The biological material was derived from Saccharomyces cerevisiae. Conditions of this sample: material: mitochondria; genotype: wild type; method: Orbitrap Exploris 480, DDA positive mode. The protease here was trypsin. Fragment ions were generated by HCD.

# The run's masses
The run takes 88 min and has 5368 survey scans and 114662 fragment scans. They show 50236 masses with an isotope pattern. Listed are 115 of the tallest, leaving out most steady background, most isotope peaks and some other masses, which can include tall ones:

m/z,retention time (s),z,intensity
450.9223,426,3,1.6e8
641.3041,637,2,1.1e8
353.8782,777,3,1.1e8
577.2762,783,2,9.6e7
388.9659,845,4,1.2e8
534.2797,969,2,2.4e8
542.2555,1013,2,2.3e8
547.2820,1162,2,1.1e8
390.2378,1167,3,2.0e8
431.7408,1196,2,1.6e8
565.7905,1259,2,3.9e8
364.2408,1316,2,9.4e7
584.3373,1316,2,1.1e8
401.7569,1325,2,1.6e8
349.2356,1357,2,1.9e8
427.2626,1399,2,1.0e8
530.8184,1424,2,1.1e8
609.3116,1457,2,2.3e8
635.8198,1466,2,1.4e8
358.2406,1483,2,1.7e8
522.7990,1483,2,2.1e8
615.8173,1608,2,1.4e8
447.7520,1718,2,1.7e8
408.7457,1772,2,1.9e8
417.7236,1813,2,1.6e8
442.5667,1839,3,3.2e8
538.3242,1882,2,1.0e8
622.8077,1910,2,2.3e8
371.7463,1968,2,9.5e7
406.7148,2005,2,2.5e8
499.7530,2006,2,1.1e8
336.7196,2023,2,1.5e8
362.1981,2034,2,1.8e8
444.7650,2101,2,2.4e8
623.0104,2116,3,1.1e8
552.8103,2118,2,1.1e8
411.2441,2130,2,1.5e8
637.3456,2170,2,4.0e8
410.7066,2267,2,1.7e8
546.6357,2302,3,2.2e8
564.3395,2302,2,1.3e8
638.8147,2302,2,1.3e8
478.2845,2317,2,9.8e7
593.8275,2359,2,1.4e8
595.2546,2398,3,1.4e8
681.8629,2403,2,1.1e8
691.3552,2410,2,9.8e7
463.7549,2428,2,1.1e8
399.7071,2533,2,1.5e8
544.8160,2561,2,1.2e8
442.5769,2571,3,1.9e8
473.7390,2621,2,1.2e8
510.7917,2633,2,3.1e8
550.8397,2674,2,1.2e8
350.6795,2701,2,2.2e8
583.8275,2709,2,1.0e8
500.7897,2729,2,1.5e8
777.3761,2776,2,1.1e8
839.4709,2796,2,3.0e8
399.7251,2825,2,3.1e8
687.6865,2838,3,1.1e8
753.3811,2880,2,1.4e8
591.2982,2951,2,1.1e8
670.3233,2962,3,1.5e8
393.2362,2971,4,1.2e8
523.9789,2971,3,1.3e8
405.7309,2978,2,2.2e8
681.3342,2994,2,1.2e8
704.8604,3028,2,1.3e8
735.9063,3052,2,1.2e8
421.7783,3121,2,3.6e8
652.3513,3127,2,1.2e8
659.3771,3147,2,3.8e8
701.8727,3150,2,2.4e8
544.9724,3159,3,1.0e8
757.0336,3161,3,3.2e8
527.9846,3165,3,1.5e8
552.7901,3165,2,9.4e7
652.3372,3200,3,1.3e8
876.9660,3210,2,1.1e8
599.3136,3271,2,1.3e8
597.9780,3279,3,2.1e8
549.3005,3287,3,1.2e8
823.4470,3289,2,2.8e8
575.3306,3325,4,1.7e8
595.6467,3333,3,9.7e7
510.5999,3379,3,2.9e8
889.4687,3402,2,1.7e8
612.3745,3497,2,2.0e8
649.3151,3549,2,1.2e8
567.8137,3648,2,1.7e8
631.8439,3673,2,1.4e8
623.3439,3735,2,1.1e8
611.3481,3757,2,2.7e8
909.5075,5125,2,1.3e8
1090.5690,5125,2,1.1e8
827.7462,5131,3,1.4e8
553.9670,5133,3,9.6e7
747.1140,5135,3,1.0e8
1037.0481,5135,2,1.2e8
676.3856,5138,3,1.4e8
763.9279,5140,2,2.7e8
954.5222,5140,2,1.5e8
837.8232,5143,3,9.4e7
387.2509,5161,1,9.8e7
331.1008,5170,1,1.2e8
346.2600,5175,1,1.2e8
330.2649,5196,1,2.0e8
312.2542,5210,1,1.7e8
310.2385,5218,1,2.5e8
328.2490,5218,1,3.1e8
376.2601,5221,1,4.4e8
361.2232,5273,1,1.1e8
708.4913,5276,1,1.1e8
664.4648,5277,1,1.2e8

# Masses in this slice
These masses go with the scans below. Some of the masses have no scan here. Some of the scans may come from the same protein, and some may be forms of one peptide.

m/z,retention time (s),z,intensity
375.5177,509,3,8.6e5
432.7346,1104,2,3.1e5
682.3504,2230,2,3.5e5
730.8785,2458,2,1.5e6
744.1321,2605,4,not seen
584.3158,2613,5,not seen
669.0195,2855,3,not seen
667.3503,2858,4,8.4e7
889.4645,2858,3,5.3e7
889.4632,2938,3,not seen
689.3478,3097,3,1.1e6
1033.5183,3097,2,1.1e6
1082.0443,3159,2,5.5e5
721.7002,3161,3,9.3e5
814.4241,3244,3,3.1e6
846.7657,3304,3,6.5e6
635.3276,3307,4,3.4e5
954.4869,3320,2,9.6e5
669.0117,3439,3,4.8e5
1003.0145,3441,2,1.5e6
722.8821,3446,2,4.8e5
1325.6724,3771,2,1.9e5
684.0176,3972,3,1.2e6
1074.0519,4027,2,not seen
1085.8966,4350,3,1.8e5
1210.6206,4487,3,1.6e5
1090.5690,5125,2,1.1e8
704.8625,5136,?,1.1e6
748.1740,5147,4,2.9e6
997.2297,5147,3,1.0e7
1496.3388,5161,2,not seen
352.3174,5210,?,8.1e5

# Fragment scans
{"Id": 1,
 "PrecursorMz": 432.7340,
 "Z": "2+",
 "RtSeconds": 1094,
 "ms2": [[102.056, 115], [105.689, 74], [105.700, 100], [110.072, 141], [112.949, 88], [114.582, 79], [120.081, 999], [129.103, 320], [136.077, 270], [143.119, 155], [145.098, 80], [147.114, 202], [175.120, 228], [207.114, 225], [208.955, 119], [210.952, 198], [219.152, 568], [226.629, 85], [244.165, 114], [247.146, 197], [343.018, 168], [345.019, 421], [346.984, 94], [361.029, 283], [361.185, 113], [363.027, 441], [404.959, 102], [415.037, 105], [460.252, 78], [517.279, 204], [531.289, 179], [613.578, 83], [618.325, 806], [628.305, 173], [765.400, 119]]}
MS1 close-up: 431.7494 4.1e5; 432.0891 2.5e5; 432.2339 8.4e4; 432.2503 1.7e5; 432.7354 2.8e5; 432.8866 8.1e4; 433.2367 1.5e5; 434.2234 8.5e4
Identified fragments: 120.081 -> imm. F; 618.325 -> y6; 219.152 -> a2; 175.120 -> y1; 517.279 -> y5; 247.146 -> b2; 765.400 -> y7; 102.056 -> imm. E; 361.185 -> y3; 460.252 -> y4
Leading candidate: VFTGVGER
Conf.: 0.99
Close rivals: none in contention

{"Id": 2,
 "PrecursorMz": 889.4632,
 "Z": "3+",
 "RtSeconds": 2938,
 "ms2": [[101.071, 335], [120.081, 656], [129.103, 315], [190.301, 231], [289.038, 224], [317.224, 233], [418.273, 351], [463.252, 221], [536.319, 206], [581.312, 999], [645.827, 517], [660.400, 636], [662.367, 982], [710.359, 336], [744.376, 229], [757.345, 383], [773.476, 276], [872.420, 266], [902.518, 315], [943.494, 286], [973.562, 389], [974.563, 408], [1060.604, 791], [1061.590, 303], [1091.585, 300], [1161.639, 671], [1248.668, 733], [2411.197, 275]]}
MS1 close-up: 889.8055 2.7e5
Identified fragments: 581.312 -> b11^2; 662.367 -> b6; 1060.604 -> y10; 1248.668 -> y12; 1161.639 -> y11; 120.081 -> imm. F; 660.400 -> y6; 645.827 -> b12^2; 974.563 -> y9 13C; 973.562 -> y9; 418.273 -> y4; 101.071 -> imm. Q; 129.103 -> y1-H2O; 902.518 -> y8; 943.494 -> b9; 773.476 -> y7; 317.224 -> y3; 744.376 -> b14-H2O^2; 463.252 -> b9-H2O^2
Leading candidate: KPIHADPPSFAEQSTSAEILETGIK
Conf.: 0.99
Close rivals: none in contention

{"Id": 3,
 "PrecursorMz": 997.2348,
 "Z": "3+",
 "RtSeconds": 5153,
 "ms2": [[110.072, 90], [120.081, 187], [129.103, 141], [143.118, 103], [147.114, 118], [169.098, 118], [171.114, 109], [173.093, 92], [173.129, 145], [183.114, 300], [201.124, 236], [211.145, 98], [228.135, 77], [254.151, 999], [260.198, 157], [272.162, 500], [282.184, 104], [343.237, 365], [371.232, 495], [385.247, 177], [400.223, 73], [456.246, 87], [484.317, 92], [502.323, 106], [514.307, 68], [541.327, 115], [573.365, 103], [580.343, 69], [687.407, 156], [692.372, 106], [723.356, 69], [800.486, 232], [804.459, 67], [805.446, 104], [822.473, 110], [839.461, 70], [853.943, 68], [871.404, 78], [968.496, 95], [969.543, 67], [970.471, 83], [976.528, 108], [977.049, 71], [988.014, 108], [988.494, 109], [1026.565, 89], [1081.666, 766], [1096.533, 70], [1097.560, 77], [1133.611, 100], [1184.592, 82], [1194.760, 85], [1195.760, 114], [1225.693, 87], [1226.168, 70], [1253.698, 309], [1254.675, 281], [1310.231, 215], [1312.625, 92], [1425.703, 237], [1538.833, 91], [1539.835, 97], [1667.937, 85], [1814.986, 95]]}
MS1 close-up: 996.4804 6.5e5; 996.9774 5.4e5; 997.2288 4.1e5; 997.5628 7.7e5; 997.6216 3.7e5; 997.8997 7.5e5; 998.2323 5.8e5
Identified fragments: 254.151 -> b3-H2O; 1081.666 -> y10; 272.162 -> b3; 371.232 -> b4; 343.237 -> a4; 1253.698 -> y23^2; 183.114 -> b2-H2O; 201.124 -> b2; 800.486 -> y7; 1310.231 -> y24^2; 120.081 -> imm. F; 385.247 -> internal TAVI; 260.198 -> y2; 687.407 -> y6; 173.129 -> a2; 129.103 -> y1-H2O; 147.114 -> y1; 169.098 -> internal PA; 1195.760 -> y11 13C; 171.114 -> internal AV; 976.528 -> y17^2; 502.323 -> y4; 282.184 -> internal LPA; 143.118 -> internal AV-CO; 573.365 -> y5; 211.145 -> internal LP; 1814.986 -> y16; 173.093 -> internal TA; 484.317 -> b5; 110.072 -> imm. H; 1667.937 -> y15; 1194.760 -> y11; 228.135 -> internal LN
Leading candidate: VTAVIGAIVDVHFEQSELPAILNALEIK
Conf.: 0.99
Close rivals: none in contention

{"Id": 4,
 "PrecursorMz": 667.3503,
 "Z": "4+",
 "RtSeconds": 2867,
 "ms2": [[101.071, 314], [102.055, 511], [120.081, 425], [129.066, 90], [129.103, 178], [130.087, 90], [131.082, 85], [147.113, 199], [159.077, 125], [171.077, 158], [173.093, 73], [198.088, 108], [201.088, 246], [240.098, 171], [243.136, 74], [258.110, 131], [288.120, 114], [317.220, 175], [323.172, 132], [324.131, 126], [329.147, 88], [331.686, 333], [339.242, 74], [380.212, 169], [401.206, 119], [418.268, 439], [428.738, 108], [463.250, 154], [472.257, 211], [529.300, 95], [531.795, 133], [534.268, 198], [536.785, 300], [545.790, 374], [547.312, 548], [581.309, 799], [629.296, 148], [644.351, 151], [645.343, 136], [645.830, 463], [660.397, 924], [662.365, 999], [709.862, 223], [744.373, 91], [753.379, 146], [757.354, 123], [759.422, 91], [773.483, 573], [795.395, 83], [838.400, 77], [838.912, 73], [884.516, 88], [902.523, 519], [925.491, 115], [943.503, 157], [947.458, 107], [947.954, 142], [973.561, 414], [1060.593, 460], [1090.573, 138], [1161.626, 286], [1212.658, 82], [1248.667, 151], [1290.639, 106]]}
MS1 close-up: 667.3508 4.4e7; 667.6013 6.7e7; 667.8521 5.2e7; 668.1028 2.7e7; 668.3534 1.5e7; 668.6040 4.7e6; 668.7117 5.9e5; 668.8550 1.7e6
Same neutral mass as scan 2, at another charge. The peaks in common include scan 2's y3, y4, y6, y7, y8, y9, y10 and y12.
Identified fragments: 662.365 -> b6; 660.397 -> y6; 581.309 -> b11^2; 773.483 -> y7; 547.312 -> y5; 902.523 -> y8; 102.055 -> imm. E; 645.830 -> b12^2; 1060.593 -> y10; 418.268 -> y4; 120.081 -> imm. F; 973.561 -> y9; 545.790 -> b10^2; 331.686 -> b6^2; 101.071 -> imm. Q; 536.785 -> b10-H2O^2; 201.088 -> internal AE; 709.862 -> b13^2; 472.257 -> b9^2; 147.113 -> y1; 534.268 -> internal PIHAD; 129.103 -> y1-H2O; 317.220 -> y3; 240.098 -> internal EQ-H2O; 380.212 -> b7^2; 943.503 -> b9; 463.250 -> b9-H2O^2; 644.351 -> b6-H2O; 1248.667 -> y12; 629.296 -> internal PPSFAE; 753.379 -> b14^2; 947.954 -> b18^2 13C; 1090.573 -> b10; 645.343 -> b6-NH3; 323.172 -> b6-NH3^2; 258.110 -> internal EQ; 324.131 -> internal HAD; 159.077 -> internal SA; 401.206 -> internal SAEI; 925.491 -> b9-H2O; 288.120 -> internal SAE; 428.738 -> b8^2; 947.458 -> b18^2; 529.300 -> y5-H2O; 744.373 -> b14-H2O^2; 759.422 -> b7; 130.087 -> y1-NH3; 884.516 -> y8-H2O; 329.147 -> internal AEQ; 131.082 -> internal SA-CO; 795.395 -> b15-NH3^2; 243.136 -> internal EI; 339.242 -> b3; 173.093 -> internal AE-CO
Leading candidate: KPIHADPPSFAEQSTSAEILETGIK
Conf.: 0.99
Close rivals: none in contention

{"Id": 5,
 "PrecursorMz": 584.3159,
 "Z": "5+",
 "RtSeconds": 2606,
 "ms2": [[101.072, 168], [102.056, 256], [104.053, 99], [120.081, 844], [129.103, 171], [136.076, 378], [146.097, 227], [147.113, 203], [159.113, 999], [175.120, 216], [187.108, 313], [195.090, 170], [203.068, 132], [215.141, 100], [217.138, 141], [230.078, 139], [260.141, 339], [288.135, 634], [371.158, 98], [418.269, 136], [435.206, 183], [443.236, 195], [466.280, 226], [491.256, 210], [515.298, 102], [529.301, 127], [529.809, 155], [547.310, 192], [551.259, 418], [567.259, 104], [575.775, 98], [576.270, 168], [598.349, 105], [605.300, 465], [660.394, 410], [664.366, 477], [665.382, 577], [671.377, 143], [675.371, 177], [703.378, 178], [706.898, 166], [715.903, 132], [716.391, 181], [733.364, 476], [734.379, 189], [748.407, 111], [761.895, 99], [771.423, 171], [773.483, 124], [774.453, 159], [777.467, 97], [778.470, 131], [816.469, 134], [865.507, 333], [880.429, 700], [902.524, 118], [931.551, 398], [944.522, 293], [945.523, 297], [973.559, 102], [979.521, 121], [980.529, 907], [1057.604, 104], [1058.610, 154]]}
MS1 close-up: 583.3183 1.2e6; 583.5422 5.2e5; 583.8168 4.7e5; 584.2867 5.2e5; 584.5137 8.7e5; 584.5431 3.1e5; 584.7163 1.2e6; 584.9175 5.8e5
Identified fragments: 159.113 -> y3^2; 120.081 -> imm. F; 288.135 -> internal S[-18.0106]FA; 660.394 -> y6; 931.551 -> b8; 102.056 -> imm. E; 466.280 -> b8^2; 147.113 -> y1; 547.310 -> y5; 771.423 -> b14^2; 129.103 -> y1-H2O; 101.072 -> imm. Q; 706.898 -> b13^2; 671.377 -> b12^2; 418.269 -> y4; 529.301 -> y5-H2O; 773.483 -> y7; 902.524 -> y8; 973.559 -> y9
Leading candidate: LRKPIHADPPS[-18.0106]FAEQSTSAEILETGIK
Conf.: 0.30
Close rivals: LRKPIHADPPSFAE[-18.0106]QSTSAEILETGIK, probability 0.05
Positional isomers that this scan does not fully resolve.

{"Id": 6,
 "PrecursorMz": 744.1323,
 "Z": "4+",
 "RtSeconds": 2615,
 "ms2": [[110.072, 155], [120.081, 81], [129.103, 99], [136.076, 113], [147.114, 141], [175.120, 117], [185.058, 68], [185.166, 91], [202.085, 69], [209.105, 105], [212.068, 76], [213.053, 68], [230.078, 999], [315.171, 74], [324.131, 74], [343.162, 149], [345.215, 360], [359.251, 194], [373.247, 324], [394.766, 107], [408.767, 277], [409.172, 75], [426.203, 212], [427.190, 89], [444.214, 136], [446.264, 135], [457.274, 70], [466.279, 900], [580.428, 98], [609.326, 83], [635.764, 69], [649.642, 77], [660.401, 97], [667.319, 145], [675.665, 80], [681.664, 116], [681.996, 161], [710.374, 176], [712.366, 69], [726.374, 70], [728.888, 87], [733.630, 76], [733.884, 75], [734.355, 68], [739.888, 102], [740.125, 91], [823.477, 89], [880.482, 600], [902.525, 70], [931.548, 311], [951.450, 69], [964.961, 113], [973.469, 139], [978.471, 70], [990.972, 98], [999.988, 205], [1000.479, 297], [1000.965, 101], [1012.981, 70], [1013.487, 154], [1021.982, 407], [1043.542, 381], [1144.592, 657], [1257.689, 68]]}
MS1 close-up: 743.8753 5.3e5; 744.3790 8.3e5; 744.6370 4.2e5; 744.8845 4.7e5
Identified fragments: 466.279 -> b8^2; 1021.982 -> y19^2; 373.247 -> b6^2; 931.548 -> b8; 408.767 -> b7^2; 110.072 -> imm. H; 1013.487 -> y19-NH3^2; 147.114 -> y1; 973.469 -> y18^2; 964.961 -> y18-NH3^2; 209.105 -> internal HA; 739.888 -> precursor-NH3^4; 1000.965 -> b18^2; 129.103 -> y1-H2O; 660.401 -> y6; 120.081 -> imm. F; 324.131 -> internal HAD; 457.274 -> b8-H2O^2; 902.525 -> y8; 1012.981 -> y19-H2O^2; 734.355 -> b20^3
Leading candidate: LRKPIHADPPSFAEQSTSAEILETGIK plus a calcium ion in place of two protons (+37.947 Da), site not determined
Conf.: 0.40
Close rivals: none in contention

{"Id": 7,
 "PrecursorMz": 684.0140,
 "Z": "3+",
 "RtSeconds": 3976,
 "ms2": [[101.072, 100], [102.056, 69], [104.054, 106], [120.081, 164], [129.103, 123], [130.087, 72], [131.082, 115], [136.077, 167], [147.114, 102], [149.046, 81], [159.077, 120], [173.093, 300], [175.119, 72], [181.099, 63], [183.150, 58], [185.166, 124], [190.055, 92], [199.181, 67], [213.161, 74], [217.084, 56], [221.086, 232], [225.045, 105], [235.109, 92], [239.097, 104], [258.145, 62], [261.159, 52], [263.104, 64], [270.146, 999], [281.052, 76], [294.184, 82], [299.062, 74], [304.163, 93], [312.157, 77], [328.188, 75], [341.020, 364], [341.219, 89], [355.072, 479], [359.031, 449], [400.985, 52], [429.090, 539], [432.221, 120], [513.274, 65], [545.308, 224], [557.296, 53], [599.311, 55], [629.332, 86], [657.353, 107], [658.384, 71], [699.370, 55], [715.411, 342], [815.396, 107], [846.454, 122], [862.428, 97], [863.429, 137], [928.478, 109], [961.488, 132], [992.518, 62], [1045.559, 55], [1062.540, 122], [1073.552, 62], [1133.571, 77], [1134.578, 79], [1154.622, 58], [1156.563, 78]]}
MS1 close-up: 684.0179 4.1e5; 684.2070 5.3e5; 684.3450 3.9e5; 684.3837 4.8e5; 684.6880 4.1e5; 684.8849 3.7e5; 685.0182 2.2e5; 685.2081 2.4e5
Identified fragments: 715.411 -> y6; 545.308 -> y4; 136.077 -> imm. Y; 961.488 -> y8; 1062.540 -> y9; 846.454 -> y7; 432.221 -> y3; 159.077 -> b2; 131.082 -> a2; 104.054 -> imm. M; 101.072 -> imm. Q; 304.163 -> y2; 1134.578 -> y10 13C; 1133.571 -> y10; 175.119 -> y1; 658.384 -> y5; 102.056 -> imm. E; 258.145 -> b3
Leading candidate: SAVGYQPTLATDMGLLQER
Conf.: 0.99
Close rivals: none in contention

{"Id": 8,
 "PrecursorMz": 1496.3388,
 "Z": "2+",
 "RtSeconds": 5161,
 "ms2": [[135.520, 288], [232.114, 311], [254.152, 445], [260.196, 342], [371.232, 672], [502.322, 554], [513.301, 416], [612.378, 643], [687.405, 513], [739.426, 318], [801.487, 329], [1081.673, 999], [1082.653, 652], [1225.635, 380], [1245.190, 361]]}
Identified fragments: 1081.673 -> y10; 371.232 -> b4; 612.378 -> b7; 502.322 -> y4; 687.405 -> y6; 254.152 -> b3-H2O; 1245.190 -> y23-NH3^2; 260.196 -> y2
Leading candidate: VTAVIGAIVDVHFEQSELPAILNALEIK selected as M+2
Conf.: 0.45
Close rivals: VTAVIGAIVDVHFEQ[+0.9840]SELPAILNALEIK selected as M+1, probability 0.10
The extra dalton could be deamidation or an isotope peak.

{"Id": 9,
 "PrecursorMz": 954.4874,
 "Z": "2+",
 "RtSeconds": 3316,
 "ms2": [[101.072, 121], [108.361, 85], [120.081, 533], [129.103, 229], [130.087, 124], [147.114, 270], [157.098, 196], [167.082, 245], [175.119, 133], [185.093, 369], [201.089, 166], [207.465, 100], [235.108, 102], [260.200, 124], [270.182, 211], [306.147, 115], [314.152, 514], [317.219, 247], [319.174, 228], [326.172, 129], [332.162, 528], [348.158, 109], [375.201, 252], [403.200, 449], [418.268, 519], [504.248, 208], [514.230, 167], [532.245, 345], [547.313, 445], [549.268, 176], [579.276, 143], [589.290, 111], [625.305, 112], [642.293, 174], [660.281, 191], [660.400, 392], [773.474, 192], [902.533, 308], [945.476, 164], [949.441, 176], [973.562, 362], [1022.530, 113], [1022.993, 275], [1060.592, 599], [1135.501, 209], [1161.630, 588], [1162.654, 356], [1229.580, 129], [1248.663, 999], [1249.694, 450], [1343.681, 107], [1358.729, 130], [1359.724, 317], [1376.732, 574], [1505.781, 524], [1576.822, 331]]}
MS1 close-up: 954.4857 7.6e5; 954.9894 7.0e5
Relative to scan 2, this peptide measures about 758.41 Da lighter. The peaks in common include scan 2's y4, y6, y7, y8, y9, y10, y11 and y12. Shifted by that mass: scan 2's b9 to 185.093 (b2 here).
Identified fragments: 1248.663 -> y12; 1060.592 -> y10; 1161.630 -> y11; 1376.732 -> y13; 120.081 -> imm. F; 332.162 -> b3; 1505.781 -> y14; 418.268 -> y4; 314.152 -> b3-H2O; 403.200 -> b4; 547.313 -> y5; 660.400 -> y6; 185.093 -> b2; 973.562 -> y9; 532.245 -> b5; 1576.822 -> y15; 1359.724 -> y13-NH3; 902.533 -> y8; 147.114 -> y1; 317.219 -> y3; 167.082 -> b2-H2O; 129.103 -> y1-H2O; 1135.501 -> b11; 504.248 -> a5; 157.098 -> a2; 773.474 -> y7; 642.293 -> b6-H2O; 514.230 -> b5-H2O; 201.089 -> internal AE; 945.476 -> precursor-H2O^2; 1358.729 -> y13-H2O; 130.087 -> y1-NH3; 260.200 -> y2; 101.072 -> imm. Q; 306.147 -> internal SFA; 348.158 -> internal FAE; 235.108 -> internal SF
Leading candidate: PSFAEQSTSAEILETGIK
Conf.: 0.99
Close rivals: none in contention

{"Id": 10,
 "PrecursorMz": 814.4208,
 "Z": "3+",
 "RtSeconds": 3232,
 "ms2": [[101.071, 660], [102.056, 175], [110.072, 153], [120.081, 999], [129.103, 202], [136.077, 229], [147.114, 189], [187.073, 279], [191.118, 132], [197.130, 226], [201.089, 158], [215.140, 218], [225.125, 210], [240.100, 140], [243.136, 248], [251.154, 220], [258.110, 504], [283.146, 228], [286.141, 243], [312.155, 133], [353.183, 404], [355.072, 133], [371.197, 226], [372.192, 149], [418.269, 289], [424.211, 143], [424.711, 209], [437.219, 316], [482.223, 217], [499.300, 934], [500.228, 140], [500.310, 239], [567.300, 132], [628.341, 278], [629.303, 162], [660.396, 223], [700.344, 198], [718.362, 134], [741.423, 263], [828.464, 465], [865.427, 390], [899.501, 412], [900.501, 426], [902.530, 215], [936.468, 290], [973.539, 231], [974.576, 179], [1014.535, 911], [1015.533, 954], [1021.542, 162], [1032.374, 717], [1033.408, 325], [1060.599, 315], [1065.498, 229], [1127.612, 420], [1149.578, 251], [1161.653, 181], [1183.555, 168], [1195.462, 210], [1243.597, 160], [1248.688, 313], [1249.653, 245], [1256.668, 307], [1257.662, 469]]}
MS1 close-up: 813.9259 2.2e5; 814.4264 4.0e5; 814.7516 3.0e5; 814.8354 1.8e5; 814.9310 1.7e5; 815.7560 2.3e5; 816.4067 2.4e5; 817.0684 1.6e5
Relative to scan 2, this peptide measures about 225.13 Da lighter. Shared peaks include that scan's y4, y6, y8, y10, y11 and y12. Shifted by that mass: scan 2's b9 to 718.362 (b7 here).
Identified fragments: 120.081 -> imm. F; 101.071 -> imm. Q; 865.427 -> b8; 437.219 -> b4; 1060.599 -> y10; 1248.688 -> y12; 936.468 -> b9; 418.269 -> y4; 1065.498 -> b10; 660.396 -> y6; 251.154 -> b2; 902.530 -> y8; 129.103 -> y1-H2O; 700.344 -> b7-H2O; 147.114 -> y1; 1161.653 -> y11; 102.056 -> imm. E; 629.303 -> internal PPSFAE; 110.072 -> imm. H; 424.211 -> b8-H2O^2; 718.362 -> b7
Leading candidate: IHADPPSFAEQSTSAEILETGIK
Conf.: 0.90
Close rivals: none in contention

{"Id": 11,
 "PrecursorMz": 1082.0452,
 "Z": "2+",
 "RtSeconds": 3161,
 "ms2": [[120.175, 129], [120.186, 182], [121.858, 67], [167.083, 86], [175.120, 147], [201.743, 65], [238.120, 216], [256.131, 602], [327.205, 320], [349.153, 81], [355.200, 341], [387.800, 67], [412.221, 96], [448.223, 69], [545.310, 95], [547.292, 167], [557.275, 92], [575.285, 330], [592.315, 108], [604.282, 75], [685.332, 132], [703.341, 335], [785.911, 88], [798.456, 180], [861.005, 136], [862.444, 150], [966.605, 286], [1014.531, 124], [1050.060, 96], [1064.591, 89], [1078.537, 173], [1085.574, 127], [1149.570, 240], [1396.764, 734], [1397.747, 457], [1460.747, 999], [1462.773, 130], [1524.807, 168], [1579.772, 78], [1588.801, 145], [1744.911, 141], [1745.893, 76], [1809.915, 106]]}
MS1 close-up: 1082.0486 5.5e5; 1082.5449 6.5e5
Identified fragments: 1460.747 -> y13; 256.131 -> b3; 355.200 -> b4; 703.341 -> b7; 575.285 -> b6; 327.205 -> a4; 1149.570 -> y10; 238.120 -> b3-H2O; 798.456 -> y7-CH4SO; 1078.537 -> y9; 1524.807 -> y14-CH4SO; 547.292 -> a6; 862.444 -> y7; 175.120 -> y1; 1588.801 -> y14; 685.332 -> b7-H2O; 1085.574 -> b11; 1014.531 -> b10; 412.221 -> b5; 545.310 -> y4; 557.275 -> b6-H2O; 785.911 -> y14-H2O^2; 167.083 -> b2-H2O; 349.153 -> internal GYQ; 448.223 -> internal VGYQ
Leading candidate: PSAVGYQPTLATDM[+15.9949]GLLQER
Conf.: 0.99
Close rivals: none in contention

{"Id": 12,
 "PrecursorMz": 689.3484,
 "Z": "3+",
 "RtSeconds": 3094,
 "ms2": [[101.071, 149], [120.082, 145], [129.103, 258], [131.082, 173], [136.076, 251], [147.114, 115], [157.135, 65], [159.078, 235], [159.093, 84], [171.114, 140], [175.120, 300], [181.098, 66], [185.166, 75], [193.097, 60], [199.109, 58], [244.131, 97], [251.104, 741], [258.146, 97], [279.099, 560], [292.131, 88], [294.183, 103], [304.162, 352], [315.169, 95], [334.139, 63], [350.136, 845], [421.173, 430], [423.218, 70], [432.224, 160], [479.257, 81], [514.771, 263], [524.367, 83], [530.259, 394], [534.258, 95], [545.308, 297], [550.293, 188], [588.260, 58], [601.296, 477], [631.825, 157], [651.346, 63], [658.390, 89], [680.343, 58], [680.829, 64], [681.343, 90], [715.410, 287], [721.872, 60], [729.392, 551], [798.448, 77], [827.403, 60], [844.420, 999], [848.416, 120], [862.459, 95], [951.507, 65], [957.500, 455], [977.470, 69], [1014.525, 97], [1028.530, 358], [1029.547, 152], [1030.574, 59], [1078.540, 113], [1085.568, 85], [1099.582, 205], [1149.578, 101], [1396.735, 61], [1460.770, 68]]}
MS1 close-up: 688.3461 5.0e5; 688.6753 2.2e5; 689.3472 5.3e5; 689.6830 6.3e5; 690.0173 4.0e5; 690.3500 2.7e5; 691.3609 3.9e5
Compared with scan 7, this peptide measures about 16.00 Da heavier. Recurring here: that scan's b2, b3, y1, y2, y3, y4, y5 and y6. Moved by the same mass: that scan's y7 to 862.459, y8 to 977.470, y9 to 1078.540, y10 to 1149.578.
Identified fragments: 844.420 -> y7-H2O; 304.162 -> y2; 175.120 -> y1; 545.308 -> y4; 715.410 -> y6; 136.076 -> imm. Y; 159.078 -> b2; 131.082 -> a2; 432.224 -> y3; 631.825 -> y11^2; 101.071 -> imm. Q; 1078.540 -> y9; 1149.578 -> y10; 258.146 -> b3; 1014.525 -> y9-CH4SO; 315.169 -> b4; 862.459 -> y7; 658.390 -> y5; 1085.568 -> y10-CH4SO; 798.448 -> y7-CH4SO; 423.218 -> y7-NH3^2; 977.470 -> y8; 1460.770 -> y13; 721.872 -> y13-H2O^2
Leading candidate: SAVGYQPTLATDM[+15.9949]GLLQER
Conf.: 0.99
Close rivals: none in contention

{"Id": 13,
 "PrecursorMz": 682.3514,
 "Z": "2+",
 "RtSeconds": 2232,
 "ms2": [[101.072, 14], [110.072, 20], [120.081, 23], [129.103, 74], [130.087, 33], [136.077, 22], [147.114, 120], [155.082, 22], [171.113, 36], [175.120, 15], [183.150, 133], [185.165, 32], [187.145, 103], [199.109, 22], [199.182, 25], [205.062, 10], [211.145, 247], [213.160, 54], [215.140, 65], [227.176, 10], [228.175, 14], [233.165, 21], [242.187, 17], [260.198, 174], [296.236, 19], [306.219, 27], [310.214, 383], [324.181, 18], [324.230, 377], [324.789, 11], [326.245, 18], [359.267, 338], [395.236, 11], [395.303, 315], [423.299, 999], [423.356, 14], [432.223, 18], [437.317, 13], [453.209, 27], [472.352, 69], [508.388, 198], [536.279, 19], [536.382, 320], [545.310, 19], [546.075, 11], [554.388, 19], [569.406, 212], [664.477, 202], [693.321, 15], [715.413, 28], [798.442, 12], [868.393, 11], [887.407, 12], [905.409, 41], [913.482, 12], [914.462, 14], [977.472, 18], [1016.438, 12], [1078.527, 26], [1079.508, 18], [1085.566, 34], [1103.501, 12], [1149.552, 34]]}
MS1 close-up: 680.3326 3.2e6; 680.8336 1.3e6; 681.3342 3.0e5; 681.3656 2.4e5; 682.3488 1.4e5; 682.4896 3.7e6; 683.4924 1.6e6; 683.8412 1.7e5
Relative to scan 12, the neutral mass is about 702.34 Da lighter. Recurring here: that scan's y1, y3, y4, y6, y8, y9 and y10.
Identified fragments: 187.145 -> a2; 215.140 -> b2; 1149.552 -> y10; 1085.566 -> y10-CH4SO; 715.413 -> y6; 1078.527 -> y9; 545.310 -> y4; 977.472 -> y8; 432.223 -> y3; 175.120 -> y1; 101.072 -> imm. Q; 914.462 -> b9-H2O; 913.482 -> y8-CH4SO
Leading candidate: TLATDM[+15.9949]GLLQER
Conf.: 0.85
Close rivals: none in contention

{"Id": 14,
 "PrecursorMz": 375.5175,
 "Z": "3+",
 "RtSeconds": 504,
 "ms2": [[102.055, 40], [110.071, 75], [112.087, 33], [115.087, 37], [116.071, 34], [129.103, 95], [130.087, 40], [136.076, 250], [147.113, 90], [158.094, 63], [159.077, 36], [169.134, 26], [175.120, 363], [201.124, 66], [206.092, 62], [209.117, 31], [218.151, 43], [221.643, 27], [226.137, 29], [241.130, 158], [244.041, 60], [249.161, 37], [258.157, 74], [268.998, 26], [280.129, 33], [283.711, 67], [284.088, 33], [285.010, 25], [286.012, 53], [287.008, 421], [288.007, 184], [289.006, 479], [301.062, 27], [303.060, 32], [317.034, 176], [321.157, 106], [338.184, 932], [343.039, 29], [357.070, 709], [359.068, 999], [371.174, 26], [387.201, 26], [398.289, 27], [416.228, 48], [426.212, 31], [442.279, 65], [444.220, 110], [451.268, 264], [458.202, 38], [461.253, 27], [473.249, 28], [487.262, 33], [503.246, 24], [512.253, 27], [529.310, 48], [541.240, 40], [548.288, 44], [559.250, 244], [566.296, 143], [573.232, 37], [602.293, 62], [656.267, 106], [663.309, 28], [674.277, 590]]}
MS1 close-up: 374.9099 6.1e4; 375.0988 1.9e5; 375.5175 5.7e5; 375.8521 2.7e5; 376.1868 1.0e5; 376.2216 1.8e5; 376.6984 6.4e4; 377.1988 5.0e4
Identified fragments: 338.184 -> y2; 674.277 -> b6; 175.120 -> y1; 451.268 -> y3; 136.076 -> imm. Y; 559.250 -> b5; 241.130 -> b2-NH3; 566.296 -> y4; 444.220 -> b4; 656.267 -> b6-H2O; 321.157 -> y2-NH3; 258.157 -> b2; 158.094 -> y1-NH3; 416.228 -> a4; 548.288 -> y4-H2O; 102.055 -> imm. E; 541.240 -> b5-H2O; 458.202 -> internal REGN[+0.9840]; 112.087 -> imm. R-NH3; 280.129 -> b5^2; 426.212 -> b4-H2O; 226.137 -> y3^2; 663.309 -> y5-H2O; 512.253 -> y8^2; 387.201 -> b3; 503.246 -> y8-H2O^2
Leading candidate: TREGN[+0.9840]DLYR
Conf.: 0.99
Close rivals: none in contention

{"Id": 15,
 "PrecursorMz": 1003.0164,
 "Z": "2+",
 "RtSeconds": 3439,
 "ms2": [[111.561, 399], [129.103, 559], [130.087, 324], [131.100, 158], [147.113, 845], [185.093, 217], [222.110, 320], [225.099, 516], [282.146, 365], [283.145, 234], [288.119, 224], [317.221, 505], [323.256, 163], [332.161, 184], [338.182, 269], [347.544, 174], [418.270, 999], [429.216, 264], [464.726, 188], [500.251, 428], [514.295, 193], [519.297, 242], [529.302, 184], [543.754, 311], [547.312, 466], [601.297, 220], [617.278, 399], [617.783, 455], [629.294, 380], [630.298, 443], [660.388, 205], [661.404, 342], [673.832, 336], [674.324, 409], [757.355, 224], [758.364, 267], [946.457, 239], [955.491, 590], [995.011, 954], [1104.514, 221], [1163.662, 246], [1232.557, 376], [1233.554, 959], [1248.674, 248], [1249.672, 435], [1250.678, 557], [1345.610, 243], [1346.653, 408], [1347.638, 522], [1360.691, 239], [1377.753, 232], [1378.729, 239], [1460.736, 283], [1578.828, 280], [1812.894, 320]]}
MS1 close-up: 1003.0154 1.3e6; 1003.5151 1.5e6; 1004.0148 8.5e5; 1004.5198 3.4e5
Against scan 9, this peptide measures about 97.06 Da heavier. The peaks in common include scan 9's y1, y3, y4, y5, y6 and y12. Moved by the same mass: scan 9's b2 to 282.146 (b3 here), b3 to 429.216 (b4 here), b4 to 500.251 (b5 here), b5 to 629.294 (b6 here), b11 to 1232.557 (b12 here).
Identified fragments: 418.270 -> y4; 147.113 -> y1; 129.103 -> y1-H2O; 317.221 -> y3; 547.312 -> y5; 500.251 -> b5; 629.294 -> b6; 1232.557 -> b12; 282.146 -> b3; 130.087 -> y1-NH3; 429.216 -> b4; 1248.674 -> y12; 288.119 -> internal SAE; 757.355 -> b7; 601.297 -> a6; 660.388 -> y6; 332.161 -> internal PSF; 529.302 -> y5-H2O
Leading candidate: PPSFAEQSTSAEILETGIK
Conf.: 0.99
Close rivals: none in contention

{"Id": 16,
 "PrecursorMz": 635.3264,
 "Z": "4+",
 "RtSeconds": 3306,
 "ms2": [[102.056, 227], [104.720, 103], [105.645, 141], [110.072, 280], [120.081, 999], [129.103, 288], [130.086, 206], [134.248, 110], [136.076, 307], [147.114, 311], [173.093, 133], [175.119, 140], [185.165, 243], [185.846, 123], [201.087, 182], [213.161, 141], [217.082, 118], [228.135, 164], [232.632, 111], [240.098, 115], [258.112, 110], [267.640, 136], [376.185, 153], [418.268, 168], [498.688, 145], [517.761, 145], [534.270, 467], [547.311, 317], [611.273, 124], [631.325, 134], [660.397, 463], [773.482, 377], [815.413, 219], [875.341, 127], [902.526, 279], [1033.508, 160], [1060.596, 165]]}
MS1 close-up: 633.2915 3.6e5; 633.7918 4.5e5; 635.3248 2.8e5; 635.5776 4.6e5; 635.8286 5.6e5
Compared with scan 10, this peptide measures about 97.04 Da heavier. Recurring here: that scan's y1, y4, y6, y8 and y10. Shifted by that mass: that scan's b7 to 815.413 (b8 here), b9 to 1033.508 (b10 here).
Identified fragments: 120.081 -> imm. F; 534.270 -> b5; 660.397 -> y6; 773.482 -> y7; 547.311 -> y5; 147.114 -> y1; 129.103 -> y1-H2O; 110.072 -> imm. H; 902.526 -> y8; 102.056 -> imm. E; 815.413 -> b8; 130.086 -> y1-NH3; 201.087 -> internal AE; 418.268 -> y4; 1060.596 -> y10; 1033.508 -> b10; 267.640 -> b5^2; 631.325 -> b6; 173.093 -> internal AE-CO; 240.098 -> internal EQ-H2O; 258.112 -> internal EQ
Leading candidate: PIHADPPSFAEQSTSAEILETGIK
Conf.: 0.90
Close rivals: none in contention

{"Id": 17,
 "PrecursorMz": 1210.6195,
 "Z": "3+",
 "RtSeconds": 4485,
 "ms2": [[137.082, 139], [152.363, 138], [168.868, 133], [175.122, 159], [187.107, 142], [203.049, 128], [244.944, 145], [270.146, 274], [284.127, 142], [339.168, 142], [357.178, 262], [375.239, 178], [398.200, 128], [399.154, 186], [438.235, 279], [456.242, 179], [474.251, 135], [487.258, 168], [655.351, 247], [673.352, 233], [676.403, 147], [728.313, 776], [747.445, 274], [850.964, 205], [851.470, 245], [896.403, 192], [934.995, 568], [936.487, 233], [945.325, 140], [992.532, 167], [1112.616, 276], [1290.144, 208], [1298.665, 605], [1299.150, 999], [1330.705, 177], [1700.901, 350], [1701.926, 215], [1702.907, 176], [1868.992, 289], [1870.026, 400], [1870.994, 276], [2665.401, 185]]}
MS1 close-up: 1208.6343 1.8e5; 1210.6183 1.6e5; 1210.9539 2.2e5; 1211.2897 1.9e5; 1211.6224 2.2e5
Identified fragments: 1298.665 -> y25^2; 934.995 -> y18^2; 1700.901 -> y16; 1868.992 -> y18; 438.235 -> internal PAPAT; 1112.616 -> y10; 270.146 -> b3-H2O; 747.445 -> y7; 357.178 -> b4-H2O; 655.351 -> b7-H2O; 851.470 -> y16^2 13C; 673.352 -> b7; 1290.144 -> y25-NH3^2; 850.964 -> y16^2; 399.154 -> internal PADD; 456.242 -> b5-H2O; 375.239 -> y3; 1330.705 -> y12; 175.122 -> y1; 676.403 -> y6; 284.127 -> internal PAD; 187.107 -> b2; 474.251 -> b5
Leading candidate: SVTSVQAVYVPADDLTDPAPATTFAHLDATTVLSR
Conf.: 0.90
Close rivals: none in contention

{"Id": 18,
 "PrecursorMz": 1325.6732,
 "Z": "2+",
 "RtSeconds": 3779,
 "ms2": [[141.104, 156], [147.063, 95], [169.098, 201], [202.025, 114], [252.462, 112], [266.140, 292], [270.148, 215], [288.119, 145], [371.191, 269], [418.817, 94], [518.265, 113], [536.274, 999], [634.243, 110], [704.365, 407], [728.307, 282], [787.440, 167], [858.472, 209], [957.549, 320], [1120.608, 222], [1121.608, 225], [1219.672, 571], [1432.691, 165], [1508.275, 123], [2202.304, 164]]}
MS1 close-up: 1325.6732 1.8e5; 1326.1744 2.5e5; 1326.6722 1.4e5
Identified fragments: 536.274 -> y5; 1219.672 -> b12; 704.365 -> y7; 957.549 -> b10; 371.191 -> internal PATT; 1121.608 -> b11 13C; 1120.608 -> b11; 270.148 -> internal PAT; 858.472 -> b9; 169.098 -> b2-NH3; 787.440 -> b8; 518.265 -> y5-H2O
Leading candidate: KGSVTSVQAVYVPADDLTDPAPATTF
Conf.: 0.90
Close rivals: none in contention

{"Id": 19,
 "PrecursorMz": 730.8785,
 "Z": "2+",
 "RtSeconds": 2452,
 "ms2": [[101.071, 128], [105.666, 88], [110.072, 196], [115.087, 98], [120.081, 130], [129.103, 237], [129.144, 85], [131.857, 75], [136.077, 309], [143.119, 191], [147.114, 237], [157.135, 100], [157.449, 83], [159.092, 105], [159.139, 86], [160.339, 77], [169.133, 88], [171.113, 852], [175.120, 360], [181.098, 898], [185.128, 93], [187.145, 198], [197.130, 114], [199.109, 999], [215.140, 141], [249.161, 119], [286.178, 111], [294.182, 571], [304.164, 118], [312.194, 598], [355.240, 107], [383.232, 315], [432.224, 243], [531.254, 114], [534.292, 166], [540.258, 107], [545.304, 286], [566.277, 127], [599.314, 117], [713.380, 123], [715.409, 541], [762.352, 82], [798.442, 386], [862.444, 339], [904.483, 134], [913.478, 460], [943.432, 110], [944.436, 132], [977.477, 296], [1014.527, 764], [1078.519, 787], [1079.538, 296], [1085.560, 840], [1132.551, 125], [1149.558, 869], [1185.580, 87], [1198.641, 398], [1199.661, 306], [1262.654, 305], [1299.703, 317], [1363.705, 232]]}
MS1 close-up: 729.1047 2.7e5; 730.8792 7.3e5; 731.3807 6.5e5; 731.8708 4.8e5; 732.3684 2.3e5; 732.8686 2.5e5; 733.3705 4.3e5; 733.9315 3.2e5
Compared with scan 13, this peptide measures about 97.05 Da heavier. Recurring here: that scan's y1, y3, y4, y6, y8, y9 and y10. Moved by the same mass: that scan's b2 to 312.194 (b3 here).
Identified fragments: 199.109 -> b2; 181.098 -> b2-H2O; 1149.558 -> y10; 171.113 -> a2; 1085.560 -> y10-CH4SO; 1078.519 -> y9; 1014.527 -> y9-CH4SO; 312.194 -> b3; 294.182 -> b3-H2O; 715.409 -> y6; 913.478 -> y8-CH4SO; 175.120 -> y1; 862.444 -> y7; 1299.703 -> y12-CH4SO; 383.232 -> b4; 1262.654 -> y11; 977.477 -> y8; 545.304 -> y4; 432.224 -> y3; 1363.705 -> y12; 187.145 -> internal TL-CO; 215.140 -> internal TL; 101.071 -> imm. Q; 566.277 -> y10-H2O^2; 1132.551 -> y10-NH3; 304.164 -> y2; 599.314 -> b6; 531.254 -> y9-NH3^2; 197.130 -> internal TL-H2O; 286.178 -> internal TLA; 157.135 -> internal LA-CO; 185.128 -> internal LA
Leading candidate: PTLATDM[+15.9949]GLLQER
Conf.: 0.99
Close rivals: none in contention

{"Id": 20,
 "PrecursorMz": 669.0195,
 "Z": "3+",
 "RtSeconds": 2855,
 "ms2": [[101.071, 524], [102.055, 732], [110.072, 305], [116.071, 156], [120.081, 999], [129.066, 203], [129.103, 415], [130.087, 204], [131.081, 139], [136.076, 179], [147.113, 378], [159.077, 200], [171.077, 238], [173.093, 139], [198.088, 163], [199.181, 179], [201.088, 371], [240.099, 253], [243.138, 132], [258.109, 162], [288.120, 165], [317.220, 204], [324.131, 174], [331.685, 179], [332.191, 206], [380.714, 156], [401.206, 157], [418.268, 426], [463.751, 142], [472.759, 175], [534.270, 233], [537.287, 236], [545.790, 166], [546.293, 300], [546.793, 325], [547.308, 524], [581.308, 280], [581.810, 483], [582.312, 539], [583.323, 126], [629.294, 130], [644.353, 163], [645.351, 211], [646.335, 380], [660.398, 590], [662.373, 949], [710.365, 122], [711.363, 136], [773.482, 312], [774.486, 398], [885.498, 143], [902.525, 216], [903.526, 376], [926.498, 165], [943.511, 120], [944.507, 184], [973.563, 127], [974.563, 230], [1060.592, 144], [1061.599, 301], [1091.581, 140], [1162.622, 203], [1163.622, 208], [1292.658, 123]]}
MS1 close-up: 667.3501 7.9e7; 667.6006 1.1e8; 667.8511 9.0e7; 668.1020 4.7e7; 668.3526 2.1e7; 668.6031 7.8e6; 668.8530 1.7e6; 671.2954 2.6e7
The same neutral mass as scan 15, at another charge, but 10 min earlier. Recurring here: that scan's b6, y1, y3, y4, y5 and y6.
Identified fragments: 120.081 -> imm. F; 102.055 -> imm. E; 660.398 -> y6; 101.071 -> imm. Q; 547.308 -> y5; 418.268 -> y4; 129.103 -> y1-H2O; 147.113 -> y1; 773.482 -> y7; 902.525 -> y8; 130.087 -> y1-NH3; 317.220 -> y3; 288.120 -> internal SAE; 401.206 -> internal SAEI; 1060.592 -> y10; 885.498 -> y8-NH3; 629.294 -> b6; 973.563 -> y9
Leading candidate: PPSFAEQSTSAEILETGIK
Conf.: 0.90
Close rivals: none in contention

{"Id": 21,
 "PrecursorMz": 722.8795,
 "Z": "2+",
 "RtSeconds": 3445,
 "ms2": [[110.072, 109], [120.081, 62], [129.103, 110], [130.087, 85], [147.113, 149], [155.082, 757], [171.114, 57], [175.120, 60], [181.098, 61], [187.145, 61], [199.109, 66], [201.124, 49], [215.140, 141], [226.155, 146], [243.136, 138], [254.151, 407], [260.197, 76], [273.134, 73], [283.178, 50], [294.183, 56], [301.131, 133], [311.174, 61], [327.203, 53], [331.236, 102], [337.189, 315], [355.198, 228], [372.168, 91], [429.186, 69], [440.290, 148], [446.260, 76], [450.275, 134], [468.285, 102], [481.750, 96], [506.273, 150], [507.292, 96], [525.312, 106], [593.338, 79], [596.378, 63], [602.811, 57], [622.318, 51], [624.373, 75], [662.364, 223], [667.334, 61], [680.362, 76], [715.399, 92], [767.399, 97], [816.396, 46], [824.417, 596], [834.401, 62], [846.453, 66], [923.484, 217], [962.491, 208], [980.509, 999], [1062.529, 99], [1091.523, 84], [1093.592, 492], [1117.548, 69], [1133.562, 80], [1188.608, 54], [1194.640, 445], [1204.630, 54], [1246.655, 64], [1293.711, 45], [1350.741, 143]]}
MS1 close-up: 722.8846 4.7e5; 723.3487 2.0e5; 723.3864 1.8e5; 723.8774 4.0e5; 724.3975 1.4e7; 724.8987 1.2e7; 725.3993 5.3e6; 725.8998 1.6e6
Against scan 19, this peptide measures about 16.00 Da lighter. Shared peaks include that scan's b2 and y1. Shifted by that mass: that scan's y7 to 846.453, y9 to 1062.529, y10 to 1133.562, y11 to 1246.655.
Identified fragments: 1062.529 -> y9; 1133.562 -> y10; 199.109 -> b2; 846.453 -> y7; 1246.655 -> y11; 181.098 -> b2-H2O; 175.120 -> y1; 171.114 -> a2; 294.183 -> b3-H2O
Leading candidate: PTLATDMGLLQER
Conf.: 0.85
Close rivals: none in contention

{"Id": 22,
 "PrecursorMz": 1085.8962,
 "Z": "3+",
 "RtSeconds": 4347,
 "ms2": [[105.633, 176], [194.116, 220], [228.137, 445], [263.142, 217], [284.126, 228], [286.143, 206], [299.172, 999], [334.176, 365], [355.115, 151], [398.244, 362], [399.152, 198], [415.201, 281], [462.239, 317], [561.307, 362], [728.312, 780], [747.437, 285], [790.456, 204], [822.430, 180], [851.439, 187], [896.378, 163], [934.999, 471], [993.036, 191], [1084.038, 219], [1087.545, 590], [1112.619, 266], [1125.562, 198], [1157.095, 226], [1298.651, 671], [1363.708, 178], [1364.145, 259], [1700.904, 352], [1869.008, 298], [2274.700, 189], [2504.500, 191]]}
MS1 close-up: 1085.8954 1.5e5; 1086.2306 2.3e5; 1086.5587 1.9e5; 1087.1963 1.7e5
Relative to scan 17, the neutral mass is about 374.17 Da lighter. The peaks in common include scan 17's y7, y10, y16, y18, y18^2 and y25^2.
Identified fragments: 299.172 -> b3; 1298.651 -> y25^2; 934.999 -> y18^2; 228.137 -> b2; 334.176 -> internal AVY; 398.244 -> b4; 561.307 -> b5; 1700.904 -> y16; 462.239 -> internal QAVY; 1869.008 -> y18; 747.437 -> y7; 1112.619 -> y10; 284.126 -> internal PAD; 1157.095 -> y22^2; 263.142 -> internal VY; 399.152 -> internal PADD
Leading candidate: VQAVYVPADDLTDPAPATTFAHLDATTVLSR
Conf.: 0.90
Close rivals: none in contention

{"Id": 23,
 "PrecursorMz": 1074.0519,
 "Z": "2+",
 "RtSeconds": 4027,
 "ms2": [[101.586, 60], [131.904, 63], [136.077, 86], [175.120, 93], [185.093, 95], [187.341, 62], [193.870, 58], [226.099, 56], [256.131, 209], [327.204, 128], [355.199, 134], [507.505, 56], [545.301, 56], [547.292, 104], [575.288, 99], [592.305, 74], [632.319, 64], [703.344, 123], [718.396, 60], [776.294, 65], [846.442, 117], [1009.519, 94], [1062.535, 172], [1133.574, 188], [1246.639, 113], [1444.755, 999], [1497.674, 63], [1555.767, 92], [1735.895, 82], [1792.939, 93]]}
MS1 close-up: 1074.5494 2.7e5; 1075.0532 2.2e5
Relative to scan 11, this peptide measures about 15.99 Da lighter. Shared peaks include that scan's b3, b4, b6, b7, y1 and y4. Shifted by that mass: scan 11's y7 to 846.442, y9 to 1062.535, y10 to 1133.574, y13 to 1444.755.
Identified fragments: 1444.755 -> y13; 256.131 -> b3; 1133.574 -> y10; 1062.535 -> y9; 355.199 -> b4; 327.204 -> a4; 703.344 -> b7; 846.442 -> y7; 1246.639 -> y11; 547.292 -> a6; 575.288 -> b6; 185.093 -> b2; 175.120 -> y1; 1555.767 -> y14-NH3; 136.077 -> imm. Y; 1735.895 -> y15; 545.301 -> y4
Leading candidate: PSAVGYQPTLATDMGLLQER
Conf.: 0.99
Close rivals: none in contention

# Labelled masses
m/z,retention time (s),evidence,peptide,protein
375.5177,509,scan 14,TREGN[+0.9840]DLYR,ATP2
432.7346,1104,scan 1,VFTGVGER,ATP2
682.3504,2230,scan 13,TLATDM[+15.9949]GLLQER,ATP2
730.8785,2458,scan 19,PTLATDM[+15.9949]GLLQER,ATP2
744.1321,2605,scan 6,LRKPIHADPPSFAEQSTSAEILETGIK with a calcium ion in place of two protons (+37.947 Da); the site is not settled (only a guess),"ATP2, if the peptide is right"
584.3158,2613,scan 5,LRKPIHADPPS[-18.0106]FAEQSTSAEILETGIK (only a guess),"ATP2, if the peptide is right"
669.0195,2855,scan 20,PPSFAEQSTSAEILETGIK,ATP2
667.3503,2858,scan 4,KPIHADPPSFAEQSTSAEILETGIK,ATP2
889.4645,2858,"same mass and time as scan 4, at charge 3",KPIHADPPSFAEQSTSAEILETGIK,ATP2
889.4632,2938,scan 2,KPIHADPPSFAEQSTSAEILETGIK,ATP2
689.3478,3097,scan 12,SAVGYQPTLATDM[+15.9949]GLLQER,ATP2
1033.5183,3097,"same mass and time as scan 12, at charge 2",SAVGYQPTLATDM[+15.9949]GLLQER,ATP2
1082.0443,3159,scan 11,PSAVGYQPTLATDM[+15.9949]GLLQER,ATP2
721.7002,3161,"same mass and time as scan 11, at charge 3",PSAVGYQPTLATDM[+15.9949]GLLQER,ATP2
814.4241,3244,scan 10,IHADPPSFAEQSTSAEILETGIK,ATP2
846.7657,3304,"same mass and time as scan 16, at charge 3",PIHADPPSFAEQSTSAEILETGIK,ATP2
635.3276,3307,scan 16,PIHADPPSFAEQSTSAEILETGIK,ATP2
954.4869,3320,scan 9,PSFAEQSTSAEILETGIK,ATP2
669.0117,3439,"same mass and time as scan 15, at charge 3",PPSFAEQSTSAEILETGIK,ATP2
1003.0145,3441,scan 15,PPSFAEQSTSAEILETGIK,ATP2
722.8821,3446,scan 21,PTLATDMGLLQER,ATP2
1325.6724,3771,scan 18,KGSVTSVQAVYVPADDLTDPAPATTF,ATP2
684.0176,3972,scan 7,SAVGYQPTLATDMGLLQER,ATP2
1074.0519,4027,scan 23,PSAVGYQPTLATDMGLLQER,ATP2
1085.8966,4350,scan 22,VQAVYVPADDLTDPAPATTFAHLDATTVLSR,ATP2
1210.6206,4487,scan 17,SVTSVQAVYVPADDLTDPAPATTFAHLDATTVLSR,ATP2
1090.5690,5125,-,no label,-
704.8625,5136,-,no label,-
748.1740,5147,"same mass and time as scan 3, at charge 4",VTAVIGAIVDVHFEQSELPAILNALEIK,ATP2
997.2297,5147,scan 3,VTAVIGAIVDVHFEQSELPAILNALEIK,ATP2
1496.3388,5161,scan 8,VTAVIGAIVDVHFEQSELPAILNALEIK selected as M+2 (only a guess),"ATP2, if the peptide is right"
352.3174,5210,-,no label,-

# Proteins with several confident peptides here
- Scans 1, 2, 3, 4, 7, 9, 10, 11, 12, 13, 14, 15, 16, 17, 18, 19, 20, 21, 22 and 23: 15 peptides of ATP synthase subunit beta, mitochondrial (ATP2, P00830). These scans cover residues 46-73, 148-172, 216-232, 309-328 and 334-370 of its 511 residues. Scans 5, 6 and 8 may belong here too.